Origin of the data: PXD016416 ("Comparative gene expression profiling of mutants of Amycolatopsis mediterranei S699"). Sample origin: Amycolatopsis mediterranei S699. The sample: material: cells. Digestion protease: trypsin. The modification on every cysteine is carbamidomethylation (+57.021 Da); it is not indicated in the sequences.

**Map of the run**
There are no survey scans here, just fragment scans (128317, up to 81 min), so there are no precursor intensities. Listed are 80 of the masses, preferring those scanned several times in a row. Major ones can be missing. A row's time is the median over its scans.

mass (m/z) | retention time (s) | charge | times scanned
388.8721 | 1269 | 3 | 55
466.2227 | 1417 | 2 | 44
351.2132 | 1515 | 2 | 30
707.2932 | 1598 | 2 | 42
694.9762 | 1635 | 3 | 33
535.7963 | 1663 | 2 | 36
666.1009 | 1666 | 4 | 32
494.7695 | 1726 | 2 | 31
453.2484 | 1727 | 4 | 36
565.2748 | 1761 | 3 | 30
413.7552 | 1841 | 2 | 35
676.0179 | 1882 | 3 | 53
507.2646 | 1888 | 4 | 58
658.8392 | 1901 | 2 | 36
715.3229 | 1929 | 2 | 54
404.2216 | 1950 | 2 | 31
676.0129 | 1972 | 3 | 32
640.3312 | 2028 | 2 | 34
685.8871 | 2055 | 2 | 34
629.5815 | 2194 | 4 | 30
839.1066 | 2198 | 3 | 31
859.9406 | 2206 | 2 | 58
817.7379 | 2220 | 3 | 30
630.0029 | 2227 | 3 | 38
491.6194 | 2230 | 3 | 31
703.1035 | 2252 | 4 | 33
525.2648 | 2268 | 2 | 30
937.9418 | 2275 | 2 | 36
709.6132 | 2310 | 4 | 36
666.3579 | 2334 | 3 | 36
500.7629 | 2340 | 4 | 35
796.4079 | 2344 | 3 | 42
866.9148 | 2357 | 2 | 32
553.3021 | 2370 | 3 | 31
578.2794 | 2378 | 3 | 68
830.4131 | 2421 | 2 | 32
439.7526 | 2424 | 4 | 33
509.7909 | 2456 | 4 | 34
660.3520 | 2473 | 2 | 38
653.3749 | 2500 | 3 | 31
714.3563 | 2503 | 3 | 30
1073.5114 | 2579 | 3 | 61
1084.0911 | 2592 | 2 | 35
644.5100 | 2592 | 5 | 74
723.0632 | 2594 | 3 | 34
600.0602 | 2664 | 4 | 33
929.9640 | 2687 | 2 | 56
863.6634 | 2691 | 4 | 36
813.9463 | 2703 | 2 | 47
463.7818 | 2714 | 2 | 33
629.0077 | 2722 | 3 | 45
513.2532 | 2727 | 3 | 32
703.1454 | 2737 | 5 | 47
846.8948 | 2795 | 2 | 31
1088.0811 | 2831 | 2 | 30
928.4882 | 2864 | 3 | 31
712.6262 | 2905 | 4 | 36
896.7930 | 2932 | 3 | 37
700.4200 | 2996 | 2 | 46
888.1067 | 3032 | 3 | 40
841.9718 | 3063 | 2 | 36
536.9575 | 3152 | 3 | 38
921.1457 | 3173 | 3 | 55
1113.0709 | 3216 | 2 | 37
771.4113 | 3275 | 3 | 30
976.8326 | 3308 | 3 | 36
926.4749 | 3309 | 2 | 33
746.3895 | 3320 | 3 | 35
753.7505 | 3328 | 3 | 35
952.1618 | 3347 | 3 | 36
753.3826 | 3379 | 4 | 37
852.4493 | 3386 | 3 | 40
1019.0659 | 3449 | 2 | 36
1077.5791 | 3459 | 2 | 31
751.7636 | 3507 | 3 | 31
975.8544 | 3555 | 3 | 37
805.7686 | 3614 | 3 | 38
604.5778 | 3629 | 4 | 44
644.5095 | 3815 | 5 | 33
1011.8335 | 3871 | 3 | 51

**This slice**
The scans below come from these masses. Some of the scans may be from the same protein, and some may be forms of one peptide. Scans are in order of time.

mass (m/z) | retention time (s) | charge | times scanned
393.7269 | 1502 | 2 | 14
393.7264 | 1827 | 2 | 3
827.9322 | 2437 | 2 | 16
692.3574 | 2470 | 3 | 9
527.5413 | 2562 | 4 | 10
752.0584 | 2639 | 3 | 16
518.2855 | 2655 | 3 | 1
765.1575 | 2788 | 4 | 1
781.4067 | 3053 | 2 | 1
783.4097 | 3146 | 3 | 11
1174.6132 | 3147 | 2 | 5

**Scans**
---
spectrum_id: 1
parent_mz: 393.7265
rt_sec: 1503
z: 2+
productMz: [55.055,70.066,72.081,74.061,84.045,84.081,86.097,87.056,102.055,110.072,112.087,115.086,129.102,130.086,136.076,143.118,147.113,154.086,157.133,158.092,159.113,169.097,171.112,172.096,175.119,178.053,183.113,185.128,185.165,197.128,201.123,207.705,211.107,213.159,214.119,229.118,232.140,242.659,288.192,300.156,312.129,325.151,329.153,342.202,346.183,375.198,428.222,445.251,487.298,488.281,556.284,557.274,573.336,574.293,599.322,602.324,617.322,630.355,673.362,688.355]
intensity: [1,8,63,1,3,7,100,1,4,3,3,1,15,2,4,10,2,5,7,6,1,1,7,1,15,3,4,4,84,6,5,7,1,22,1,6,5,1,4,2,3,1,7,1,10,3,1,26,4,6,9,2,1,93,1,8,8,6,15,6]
Candidate: LVEVNGR
Assignment confidence: firm
Protein: D-3-phosphoglycerate dehydrogenase (RAM_08605, A0A9R0U723)
Identified fragments:
m/z 175.119: y1
m/z 232.140: y2
m/z 346.183: y3
m/z 445.251: y4
m/z 574.293: y5
m/z 673.362: y6
m/z 213.159: b2
m/z 342.202: b3
m/z 158.092: y1-NH3
m/z 329.153: y3-NH3
m/z 428.222: y4-NH3
m/z 556.284: y5-H2O
m/z 185.165: a2
m/z 201.123: internal VE-CO
m/z 211.107: internal VE-H2O
m/z 214.119: internal VN
m/z 229.118: internal VE
m/z 72.081: immonium V
m/z 84.045: immonium E-H2O
m/z 86.097: immonium L/I
m/z 87.056: immonium N
m/z 102.055: immonium E
m/z 112.087: immonium R-NH3

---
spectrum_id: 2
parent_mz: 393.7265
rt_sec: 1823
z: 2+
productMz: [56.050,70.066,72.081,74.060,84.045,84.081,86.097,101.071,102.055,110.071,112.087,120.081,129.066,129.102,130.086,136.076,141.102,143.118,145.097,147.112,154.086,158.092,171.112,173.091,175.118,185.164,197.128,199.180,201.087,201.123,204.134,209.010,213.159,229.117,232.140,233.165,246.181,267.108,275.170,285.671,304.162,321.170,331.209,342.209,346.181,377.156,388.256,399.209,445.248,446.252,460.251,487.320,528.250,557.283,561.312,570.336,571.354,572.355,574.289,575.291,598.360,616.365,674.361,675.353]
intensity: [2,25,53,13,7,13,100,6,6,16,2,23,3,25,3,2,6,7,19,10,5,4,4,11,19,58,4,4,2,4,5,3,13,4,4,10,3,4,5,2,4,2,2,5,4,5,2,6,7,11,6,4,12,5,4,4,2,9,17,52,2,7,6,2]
Same precursor as scan 1, but 5 min later. Shared peaks include that scan's b2, y1, y2, y3, y4 and y5.
Candidate: LVEVNGR
Assignment confidence: firm
Protein: D-3-phosphoglycerate dehydrogenase (RAM_08605, A0A9R0U723)
Identified fragments:
m/z 175.118: y1
m/z 232.140: y2
m/z 346.181: y3
m/z 445.248: y4
m/z 574.289: y5
m/z 213.159: b2
m/z 158.092: y1-NH3
m/z 185.164: a2
m/z 201.123: internal VE-CO
m/z 229.117: internal VE
m/z 72.081: immonium V
m/z 84.045: immonium E-H2O
m/z 86.097: immonium L/I
m/z 102.055: immonium E
m/z 112.087: immonium R-NH3

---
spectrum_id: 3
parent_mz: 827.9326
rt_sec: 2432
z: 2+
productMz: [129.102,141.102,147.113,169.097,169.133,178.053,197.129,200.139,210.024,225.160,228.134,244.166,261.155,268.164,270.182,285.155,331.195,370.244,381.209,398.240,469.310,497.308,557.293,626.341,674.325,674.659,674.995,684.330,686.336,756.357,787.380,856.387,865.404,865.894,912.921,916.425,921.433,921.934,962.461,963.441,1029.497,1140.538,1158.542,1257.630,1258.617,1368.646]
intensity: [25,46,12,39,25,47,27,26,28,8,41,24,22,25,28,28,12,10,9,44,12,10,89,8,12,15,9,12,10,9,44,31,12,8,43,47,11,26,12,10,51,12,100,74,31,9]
Candidate: LGVQVELETEPESPK
Assignment confidence: firm
Protein: D-3-phosphoglycerate dehydrogenase (RAM_08605, A0A9R0U723)
Identified fragments:
m/z 147.113: y1
m/z 244.166: y2
m/z 331.195: y3
m/z 557.293: y5
m/z 686.336: y6
m/z 787.380: y7
m/z 916.425: y8
m/z 1158.542: y10
m/z 1257.630: y11
m/z 270.182: b3
m/z 398.240: b4
m/z 497.308: b5
m/z 129.102: y1-H2O
m/z 1140.538: y10-H2O
m/z 1368.646: y12-NH3
m/z 381.209: b4-NH3
m/z 370.244: a4
m/z 469.310: a5
m/z 200.139: internal VQ-CO
m/z 228.134: internal VQ
m/z 285.155: internal GVQ

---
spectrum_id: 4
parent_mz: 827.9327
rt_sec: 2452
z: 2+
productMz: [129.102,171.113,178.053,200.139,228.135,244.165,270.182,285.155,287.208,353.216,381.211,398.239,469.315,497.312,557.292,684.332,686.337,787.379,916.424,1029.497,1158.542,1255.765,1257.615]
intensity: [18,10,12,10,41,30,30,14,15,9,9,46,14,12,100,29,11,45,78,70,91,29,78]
The same precursor as scan 3 and at about the same time. Recurring here: scan 3's b5, y2, y5, y6, y7, y8, y10 and y11.
Candidate: LGVQVELETEPESPK
Assignment confidence: firm
Protein: D-3-phosphoglycerate dehydrogenase (RAM_08605, A0A9R0U723)
Identified fragments:
m/z 244.165: y2
m/z 557.292: y5
m/z 686.337: y6
m/z 787.379: y7
m/z 916.424: y8
m/z 1029.497: y9
m/z 1158.542: y10
m/z 1257.615: y11
m/z 171.113: b2
m/z 270.182: b3
m/z 398.239: b4
m/z 497.312: b5
m/z 129.102: y1-H2O
m/z 684.332: y12-H2O++
m/z 381.211: b4-NH3
m/z 469.315: a5
m/z 200.139: internal VQ-CO
m/z 228.135: internal VQ
m/z 285.155: internal GVQ

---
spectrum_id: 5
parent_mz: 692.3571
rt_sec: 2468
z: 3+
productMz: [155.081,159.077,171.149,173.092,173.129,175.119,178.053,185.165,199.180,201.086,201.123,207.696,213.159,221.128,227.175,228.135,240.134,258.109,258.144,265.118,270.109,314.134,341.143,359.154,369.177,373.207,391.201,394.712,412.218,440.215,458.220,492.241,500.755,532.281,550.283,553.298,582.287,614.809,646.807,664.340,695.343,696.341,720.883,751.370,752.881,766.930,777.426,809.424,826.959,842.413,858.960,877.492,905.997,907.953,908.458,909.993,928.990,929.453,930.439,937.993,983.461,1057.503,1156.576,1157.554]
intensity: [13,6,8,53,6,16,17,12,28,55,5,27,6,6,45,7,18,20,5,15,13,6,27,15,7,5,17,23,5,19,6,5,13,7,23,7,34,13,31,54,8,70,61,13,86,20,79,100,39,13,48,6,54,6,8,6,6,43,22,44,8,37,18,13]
Candidate: AEGTVLLVEYPDRPGVM[Oxidation]GR
Assignment confidence: firm
Protein: D-3-phosphoglycerate dehydrogenase (RAM_08605, A0A9R0U723)
Identified fragments:
m/z 175.119: y1
m/z 394.712: y7++
m/z 500.755: y9++
m/z 582.287: y10++
m/z 646.807: y11++
m/z 696.341: y12++
m/z 752.881: y13++
m/z 809.424: y14++
m/z 858.960: y15++
m/z 937.993: y17++
m/z 201.086: b2
m/z 258.109: b3
m/z 359.154: b4
m/z 458.220: b5
m/z 983.461: y9-NH3
m/z 492.241: y9-NH3++
m/z 550.283: y10-CH4SO++
m/z 614.809: y11-CH4SO++
m/z 664.340: y12-CH4SO++
m/z 720.883: y13-CH4SO++
m/z 777.426: y14-CH4SO++
m/z 826.959: y15-CH4SO++
m/z 905.997: y17-CH4SO++
m/z 928.990: y17-H2O++
m/z 341.143: b4-H2O
m/z 440.215: b5-H2O
m/z 553.298: b6-H2O
m/z 173.092: a2
m/z 155.081: internal PG
m/z 159.077: internal GT
m/z 173.129: internal TV-CO
m/z 185.165: internal VL-CO
m/z 199.180: internal LL-CO
m/z 201.123: internal TV
m/z 213.159: internal VL
m/z 227.175: internal LL
m/z 240.134: internal GTV-H2O
m/z 258.144: internal GTV

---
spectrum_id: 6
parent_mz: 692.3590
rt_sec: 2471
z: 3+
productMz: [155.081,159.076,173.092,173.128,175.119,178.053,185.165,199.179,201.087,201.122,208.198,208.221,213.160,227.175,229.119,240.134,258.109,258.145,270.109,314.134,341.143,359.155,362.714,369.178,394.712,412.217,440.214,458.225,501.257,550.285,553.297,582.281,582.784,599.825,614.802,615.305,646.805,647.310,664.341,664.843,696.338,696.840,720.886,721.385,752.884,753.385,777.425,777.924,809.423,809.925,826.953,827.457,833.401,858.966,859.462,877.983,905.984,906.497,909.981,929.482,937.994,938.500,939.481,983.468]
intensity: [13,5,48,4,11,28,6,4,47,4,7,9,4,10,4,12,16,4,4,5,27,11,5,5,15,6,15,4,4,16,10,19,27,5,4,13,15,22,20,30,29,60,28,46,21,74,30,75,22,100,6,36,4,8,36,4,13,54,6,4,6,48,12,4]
The same precursor as scan 5 and at about the same time. The peaks in common include scan 5's y7++, y10++, y11++, y12++, y13++, y14++, y15++ and y17++.
Candidate: AEGTVLLVEYPDRPGVM[Oxidation]GR
Assignment confidence: firm
Protein: D-3-phosphoglycerate dehydrogenase (RAM_08605, A0A9R0U723)
Identified fragments:
m/z 175.119: y1
m/z 394.712: y7++
m/z 582.281: y10++
m/z 646.805: y11++
m/z 696.338: y12++
m/z 752.884: y13++
m/z 809.423: y14++
m/z 858.966: y15++
m/z 937.994: y17++
m/z 201.087: b2
m/z 258.109: b3
m/z 359.155: b4
m/z 458.225: b5
m/z 362.714: y7-CH4SO++
m/z 983.468: y9-NH3
m/z 550.285: y10-CH4SO++
m/z 614.802: y11-CH4SO++
m/z 664.341: y12-CH4SO++
m/z 720.886: y13-CH4SO++
m/z 777.425: y14-CH4SO++
m/z 826.953: y15-CH4SO++
m/z 929.482: y17-NH3++
m/z 341.143: b4-H2O
m/z 440.214: b5-H2O
m/z 553.297: b6-H2O
m/z 173.092: a2
m/z 240.134: internal GTV-H2O
m/z 258.145: internal GTV
m/z 582.784: y10++ isotope
m/z 647.310: y11++ isotope
m/z 664.843: y12-CH4SO++ isotope
m/z 721.385: y13-CH4SO++ isotope

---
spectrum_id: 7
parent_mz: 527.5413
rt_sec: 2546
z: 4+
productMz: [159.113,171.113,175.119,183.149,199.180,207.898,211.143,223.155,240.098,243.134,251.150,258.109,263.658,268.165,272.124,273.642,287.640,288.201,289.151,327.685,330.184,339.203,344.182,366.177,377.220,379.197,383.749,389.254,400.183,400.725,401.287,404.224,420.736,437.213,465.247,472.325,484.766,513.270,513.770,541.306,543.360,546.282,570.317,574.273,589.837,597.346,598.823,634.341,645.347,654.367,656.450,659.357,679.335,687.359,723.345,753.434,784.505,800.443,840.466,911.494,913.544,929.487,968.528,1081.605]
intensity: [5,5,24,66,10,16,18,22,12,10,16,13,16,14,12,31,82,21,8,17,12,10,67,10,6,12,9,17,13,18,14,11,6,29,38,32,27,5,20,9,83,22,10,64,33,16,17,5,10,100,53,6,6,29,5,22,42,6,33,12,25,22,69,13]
Candidate: HIDAHLLEPIGASVGAHTIR
Assignment confidence: firm
Protein: D-3-phosphoglycerate dehydrogenase (RAM_08605, A0A9R0U723)
Identified fragments:
m/z 175.119: y1
m/z 288.201: y2
m/z 389.254: y3
m/z 263.658: y4++
m/z 597.346: y5
m/z 654.367: y6
m/z 327.685: y6++
m/z 753.434: y7
m/z 377.220: y7++
m/z 840.466: y8
m/z 420.736: y8++
m/z 911.494: y9
m/z 968.528: y10
m/z 484.766: y10++
m/z 1081.605: y11
m/z 541.306: y11++
m/z 589.837: y12++
m/z 251.150: b2
m/z 366.177: b3
m/z 437.213: b4
m/z 574.273: b5
m/z 287.640: b5++
m/z 687.359: b6
m/z 344.182: b6++
m/z 800.443: b7
m/z 400.725: b7++
m/z 929.487: b8
m/z 465.247: b8++
m/z 513.770: b9++
m/z 570.317: b10++
m/z 598.823: b11++
m/z 634.341: b12++
m/z 645.347: y13-H2O++
m/z 223.155: a2
m/z 659.357: a6
m/z 171.113: internal IG
m/z 183.149: internal PI-CO
m/z 211.143: internal PI
m/z 243.134: internal LE
m/z 268.165: internal PIG
m/z 339.203: internal PIGA
Probably co-isolated: AAEQLAAILR/2 at m/z 528.31, with b3 272.124, b4 400.183, y3 401.287, y4 472.325, b5 513.270, y5 543.360, y7 784.505, y8 913.544

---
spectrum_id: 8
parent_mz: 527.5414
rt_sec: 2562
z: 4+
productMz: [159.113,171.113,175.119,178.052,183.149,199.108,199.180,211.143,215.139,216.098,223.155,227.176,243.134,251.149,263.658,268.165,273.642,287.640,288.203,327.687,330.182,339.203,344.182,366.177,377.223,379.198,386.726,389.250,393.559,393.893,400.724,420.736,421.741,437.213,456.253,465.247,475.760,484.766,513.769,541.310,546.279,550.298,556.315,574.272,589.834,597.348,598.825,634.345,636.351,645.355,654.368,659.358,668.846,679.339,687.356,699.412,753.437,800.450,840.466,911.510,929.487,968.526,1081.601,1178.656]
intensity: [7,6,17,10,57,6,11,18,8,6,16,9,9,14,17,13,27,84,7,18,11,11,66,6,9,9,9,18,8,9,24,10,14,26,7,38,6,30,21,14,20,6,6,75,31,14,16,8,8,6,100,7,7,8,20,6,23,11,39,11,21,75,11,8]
Same precursor as scan 7 and at about the same time. The peaks in common include that scan's y8, y8++, y9, y10, y10++, y11, y11++ and y12++.
Candidate: HIDAHLLEPIGASVGAHTIR
Assignment confidence: firm
Protein: D-3-phosphoglycerate dehydrogenase (RAM_08605, A0A9R0U723)
Identified fragments:
m/z 175.119: y1
m/z 288.203: y2
m/z 389.250: y3
m/z 263.658: y4++
m/z 597.348: y5
m/z 654.368: y6
m/z 327.687: y6++
m/z 753.437: y7
m/z 377.223: y7++
m/z 840.466: y8
m/z 420.736: y8++
m/z 911.510: y9
m/z 456.253: y9++
m/z 968.526: y10
m/z 484.766: y10++
m/z 1081.601: y11
m/z 541.310: y11++
m/z 1178.656: y12
m/z 589.834: y12++
m/z 393.559: y12+++
m/z 251.149: b2
m/z 366.177: b3
m/z 437.213: b4
m/z 574.272: b5
m/z 287.640: b5++
m/z 687.356: b6
m/z 344.182: b6++
m/z 400.724: b7++
m/z 929.487: b8
m/z 465.247: b8++
m/z 513.769: b9++
m/z 598.825: b11++
m/z 634.345: b12++
m/z 636.351: y6-H2O
m/z 475.760: y10-H2O++
m/z 645.355: y13-H2O++
m/z 668.846: b13-H2O++
m/z 223.155: a2
m/z 546.279: a5
m/z 659.358: a6
m/z 171.113: internal IG
m/z 183.149: internal PI-CO
m/z 199.180: internal LL-CO
m/z 211.143: internal PI
m/z 215.139: internal TI
m/z 216.098: internal GAS
m/z 227.176: internal LL
m/z 243.134: internal LE
m/z 268.165: internal PIG
m/z 339.203: internal PIGA
m/z 393.893: y12+++ isotope

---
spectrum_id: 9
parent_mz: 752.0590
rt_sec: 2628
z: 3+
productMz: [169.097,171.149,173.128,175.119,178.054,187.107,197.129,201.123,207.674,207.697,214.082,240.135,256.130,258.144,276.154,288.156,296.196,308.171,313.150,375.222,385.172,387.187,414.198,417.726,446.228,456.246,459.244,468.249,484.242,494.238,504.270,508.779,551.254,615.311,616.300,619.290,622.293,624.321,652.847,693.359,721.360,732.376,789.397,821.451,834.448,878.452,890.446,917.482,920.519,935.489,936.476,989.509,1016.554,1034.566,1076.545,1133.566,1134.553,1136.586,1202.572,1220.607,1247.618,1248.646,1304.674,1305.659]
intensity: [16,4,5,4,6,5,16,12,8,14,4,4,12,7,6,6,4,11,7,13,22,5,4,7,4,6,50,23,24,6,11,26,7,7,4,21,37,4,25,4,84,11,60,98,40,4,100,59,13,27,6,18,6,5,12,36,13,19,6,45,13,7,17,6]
Candidate: AVHADGAVLTVSGSVTGLDEVEK
Assignment confidence: firm
Protein: D-3-phosphoglycerate dehydrogenase (RAM_08605, A0A9R0U723)
Identified fragments:
m/z 276.154: y2
m/z 375.222: y3
m/z 504.270: y4
m/z 619.290: y5
m/z 732.376: y6
m/z 789.397: y7
m/z 890.446: y8
m/z 989.509: y9
m/z 1076.545: y10
m/z 1133.566: y11
m/z 1220.607: y12
m/z 308.171: b3
m/z 494.238: b5
m/z 551.254: b6
m/z 622.293: b7
m/z 721.360: b8
m/z 834.448: b9
m/z 417.726: b9++
m/z 935.489: b10
m/z 468.249: b10++
m/z 1034.566: b11
m/z 258.144: y2-H2O
m/z 917.482: b10-H2O
m/z 459.244: b10-H2O++
m/z 1016.554: b11-H2O
m/z 508.779: b11-H2O++
m/z 624.321: b14-H2O++
m/z 169.097: internal VS-H2O
m/z 173.128: internal TV-CO
m/z 187.107: internal VS
m/z 201.123: internal TV
m/z 288.156: internal TVS
m/z 387.187: internal TGLD

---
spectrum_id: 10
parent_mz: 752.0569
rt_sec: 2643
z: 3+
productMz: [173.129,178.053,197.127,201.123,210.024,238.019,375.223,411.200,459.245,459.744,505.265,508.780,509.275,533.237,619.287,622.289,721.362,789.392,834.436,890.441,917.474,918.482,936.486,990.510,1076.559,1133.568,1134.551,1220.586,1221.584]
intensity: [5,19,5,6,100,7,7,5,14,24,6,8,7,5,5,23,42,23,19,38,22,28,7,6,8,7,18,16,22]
The same precursor as scan 9 and at about the same time. The peaks in common include that scan's b9, y3, y5, y7, y8, y10, y11 and y12.
Candidate: AVHADGAVLTVSGSVTGLDEVEK
Assignment confidence: good
Protein: D-3-phosphoglycerate dehydrogenase (RAM_08605, A0A9R0U723)
Identified fragments:
m/z 375.223: y3
m/z 619.287: y5
m/z 789.392: y7
m/z 890.441: y8
m/z 1076.559: y10
m/z 1133.568: y11
m/z 1220.586: y12
m/z 622.289: b7
m/z 721.362: b8
m/z 834.436: b9
m/z 533.237: b6-H2O
m/z 917.474: b10-H2O
m/z 459.245: b10-H2O++
m/z 508.780: b11-H2O++
m/z 173.129: internal TV-CO
m/z 201.123: internal TV
m/z 1221.584: y12 isotope

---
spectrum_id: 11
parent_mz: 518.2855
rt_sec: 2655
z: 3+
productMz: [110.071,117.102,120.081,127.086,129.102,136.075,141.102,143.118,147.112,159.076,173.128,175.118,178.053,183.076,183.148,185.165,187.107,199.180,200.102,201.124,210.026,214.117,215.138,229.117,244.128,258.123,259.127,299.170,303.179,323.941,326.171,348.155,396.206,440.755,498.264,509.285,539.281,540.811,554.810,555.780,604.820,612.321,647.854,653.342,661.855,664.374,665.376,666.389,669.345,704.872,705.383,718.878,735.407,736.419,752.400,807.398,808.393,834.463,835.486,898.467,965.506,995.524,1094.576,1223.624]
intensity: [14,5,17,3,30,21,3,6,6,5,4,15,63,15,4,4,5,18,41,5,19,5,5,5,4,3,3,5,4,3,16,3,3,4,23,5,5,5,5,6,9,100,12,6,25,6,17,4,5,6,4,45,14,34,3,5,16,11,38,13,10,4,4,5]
Candidate: unknown

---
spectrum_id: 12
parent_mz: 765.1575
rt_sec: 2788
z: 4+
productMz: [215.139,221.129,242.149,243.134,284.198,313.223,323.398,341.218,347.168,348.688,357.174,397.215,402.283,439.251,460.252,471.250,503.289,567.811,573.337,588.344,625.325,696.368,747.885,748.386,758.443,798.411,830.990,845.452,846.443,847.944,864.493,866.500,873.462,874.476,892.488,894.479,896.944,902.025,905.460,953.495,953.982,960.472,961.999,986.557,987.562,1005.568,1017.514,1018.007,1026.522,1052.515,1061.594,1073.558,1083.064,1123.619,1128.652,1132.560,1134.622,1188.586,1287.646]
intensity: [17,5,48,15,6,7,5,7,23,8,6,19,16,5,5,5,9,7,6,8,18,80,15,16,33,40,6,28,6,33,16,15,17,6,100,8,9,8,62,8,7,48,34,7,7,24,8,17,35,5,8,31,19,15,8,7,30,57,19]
Candidate: no reliable match
Part of the spectrum fits: RLPEEAPVIELDVTNQEHLDGLADKVR/4 at m/z 764.91, with y3 402.283, y5 588.344, b6 696.368, b8 892.488, y9 986.557, b9 1005.568, y10 1123.619, b10 1134.622

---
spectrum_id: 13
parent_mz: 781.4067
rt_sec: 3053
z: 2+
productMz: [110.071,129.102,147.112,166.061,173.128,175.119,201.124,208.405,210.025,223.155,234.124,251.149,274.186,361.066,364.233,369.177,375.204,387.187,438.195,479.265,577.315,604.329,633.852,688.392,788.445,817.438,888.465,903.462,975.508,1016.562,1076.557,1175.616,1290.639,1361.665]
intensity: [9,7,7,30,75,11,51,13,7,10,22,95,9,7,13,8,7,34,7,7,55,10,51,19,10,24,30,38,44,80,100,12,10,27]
Candidate: SIADVTSAETLAEVR
Assignment confidence: firm
Protein: HhH-GPD domain-containing protein (RAM_04220, A0A9R0NRL0)
Identified fragments:
m/z 175.119: y1
m/z 274.186: y2
m/z 688.392: y6
m/z 817.438: y7
m/z 888.465: y8
m/z 975.508: y9
m/z 1076.557: y10
m/z 1175.616: y11
m/z 1290.639: y12
m/z 1361.665: y13
m/z 201.124: b2
m/z 387.187: b4
m/z 369.177: b4-H2O
m/z 173.128: a2

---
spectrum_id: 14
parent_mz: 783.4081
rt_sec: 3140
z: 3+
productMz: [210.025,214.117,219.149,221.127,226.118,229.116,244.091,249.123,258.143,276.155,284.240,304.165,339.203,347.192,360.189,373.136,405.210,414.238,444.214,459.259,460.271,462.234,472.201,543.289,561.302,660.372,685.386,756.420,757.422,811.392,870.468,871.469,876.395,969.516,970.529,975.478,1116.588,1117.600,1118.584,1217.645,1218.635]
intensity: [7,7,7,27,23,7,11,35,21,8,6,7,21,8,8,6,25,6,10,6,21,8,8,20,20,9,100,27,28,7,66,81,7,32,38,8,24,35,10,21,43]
Candidate: GVFTGVVEDQVTFVNAPQLAEK
Assignment confidence: firm
Protein: D-3-phosphoglycerate dehydrogenase (RAM_08605, A0A9R0U723)
Identified fragments:
m/z 276.155: y2
m/z 347.192: y3
m/z 460.271: y4
m/z 685.386: y6
m/z 756.420: y7
m/z 870.468: y8
m/z 1116.588: y10
m/z 1217.645: y11
m/z 304.165: b3
m/z 405.210: b4
m/z 462.234: b5
m/z 561.302: b6
m/z 660.372: b7
m/z 258.143: y2-H2O
m/z 543.289: b6-H2O
m/z 214.117: internal VN
m/z 221.127: internal FT-CO
m/z 226.118: internal PQ
m/z 229.116: internal VE
m/z 244.091: internal DQ
m/z 249.123: internal FT
m/z 339.203: internal PQL
m/z 373.136: internal EDQ
m/z 472.201: internal VEDQ

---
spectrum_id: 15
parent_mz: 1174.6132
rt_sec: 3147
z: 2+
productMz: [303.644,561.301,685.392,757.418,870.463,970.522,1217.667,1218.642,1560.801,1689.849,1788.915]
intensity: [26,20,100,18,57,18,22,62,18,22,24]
Same neutral mass as scan 14, in a different charge state and at about the same time. The peaks in common include scan 14's b6, y6, y8 and y11.
Candidate: GVFTGVVEDQVTFVNAPQLAEK
Assignment confidence: tentative
Protein: D-3-phosphoglycerate dehydrogenase (RAM_08605, A0A9R0U723), if the peptide is right
Identified fragments:
m/z 685.392: y6
m/z 870.463: y8
m/z 1217.667: y11
m/z 561.301: b6

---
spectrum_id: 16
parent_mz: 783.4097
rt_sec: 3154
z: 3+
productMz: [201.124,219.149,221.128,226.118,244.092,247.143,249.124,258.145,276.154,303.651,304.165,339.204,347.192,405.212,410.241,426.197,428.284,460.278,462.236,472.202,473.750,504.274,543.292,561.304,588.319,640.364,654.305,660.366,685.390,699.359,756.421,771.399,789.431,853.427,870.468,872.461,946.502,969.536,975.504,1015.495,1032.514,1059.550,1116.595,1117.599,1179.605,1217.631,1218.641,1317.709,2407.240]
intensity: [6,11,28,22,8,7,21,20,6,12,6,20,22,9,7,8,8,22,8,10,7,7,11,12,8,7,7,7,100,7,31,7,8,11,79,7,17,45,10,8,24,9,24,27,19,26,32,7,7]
Same precursor as scan 14 and at about the same time. Recurring here: that scan's y2, y3, y4, y6, y7, y8, y10 and y11.
Candidate: GVFTGVVEDQVTFVNAPQLAEK
Assignment confidence: firm
Protein: D-3-phosphoglycerate dehydrogenase (RAM_08605, A0A9R0U723)
Identified fragments:
m/z 276.154: y2
m/z 347.192: y3
m/z 460.278: y4
m/z 685.390: y6
m/z 756.421: y7
m/z 870.468: y8
m/z 969.536: y9
m/z 1116.595: y10
m/z 1217.631: y11
m/z 304.165: b3
m/z 405.212: b4
m/z 462.236: b5
m/z 561.304: b6
m/z 660.366: b7
m/z 1032.514: b10
m/z 258.145: y2-H2O
m/z 853.427: y8-NH3
m/z 543.292: b6-H2O
m/z 771.399: b8-H2O
m/z 201.124: internal VT
m/z 219.149: internal VF-CO
m/z 221.128: internal FT-CO
m/z 226.118: internal PQ
m/z 244.092: internal DQ
m/z 247.143: internal VF
m/z 249.124: internal FT
m/z 339.204: internal PQL
m/z 410.241: internal APQL
m/z 472.202: internal VEDQ
m/z 1117.599: y10 isotope
m/z 1218.641: y11 isotope

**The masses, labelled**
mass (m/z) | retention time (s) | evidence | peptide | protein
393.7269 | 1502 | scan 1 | LVEVNGR | D-3-phosphoglycerate dehydrogenase (A0A9R0U723)
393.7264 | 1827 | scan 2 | LVEVNGR | D-3-phosphoglycerate dehydrogenase (A0A9R0U723)
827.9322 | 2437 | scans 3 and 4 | LGVQVELETEPESPK | D-3-phosphoglycerate dehydrogenase (A0A9R0U723)
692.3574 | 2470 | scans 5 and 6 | AEGTVLLVEYPDRPGVM[Oxidation]GR | D-3-phosphoglycerate dehydrogenase (A0A9R0U723)
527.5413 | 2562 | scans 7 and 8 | HIDAHLLEPIGASVGAHTIR | D-3-phosphoglycerate dehydrogenase (A0A9R0U723)
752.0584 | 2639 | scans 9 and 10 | AVHADGAVLTVSGSVTGLDEVEK | D-3-phosphoglycerate dehydrogenase (A0A9R0U723)
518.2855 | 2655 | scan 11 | unlabelled | -
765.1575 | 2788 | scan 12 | unlabelled | -
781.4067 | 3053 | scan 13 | SIADVTSAETLAEVR | HhH-GPD domain-containing protein (A0A9R0NRL0)
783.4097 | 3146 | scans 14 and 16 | GVFTGVVEDQVTFVNAPQLAEK | D-3-phosphoglycerate dehydrogenase (A0A9R0U723)
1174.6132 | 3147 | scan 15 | GVFTGVVEDQVTFVNAPQLAEK (uncertain) | D-3-phosphoglycerate dehydrogenase (A0A9R0U723), if the peptide is right

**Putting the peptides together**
- Scans 1, 2, 3, 4, 5, 6, 7, 8, 9, 10, 14 and 16: 6 peptides of D-3-phosphoglycerate dehydrogenase (RAM_08605, A0A9R0U723). These scans cover residues 375-411, 420-449, 455-473 and 508-527 of its 532 residues. Scan 15 may belong here too.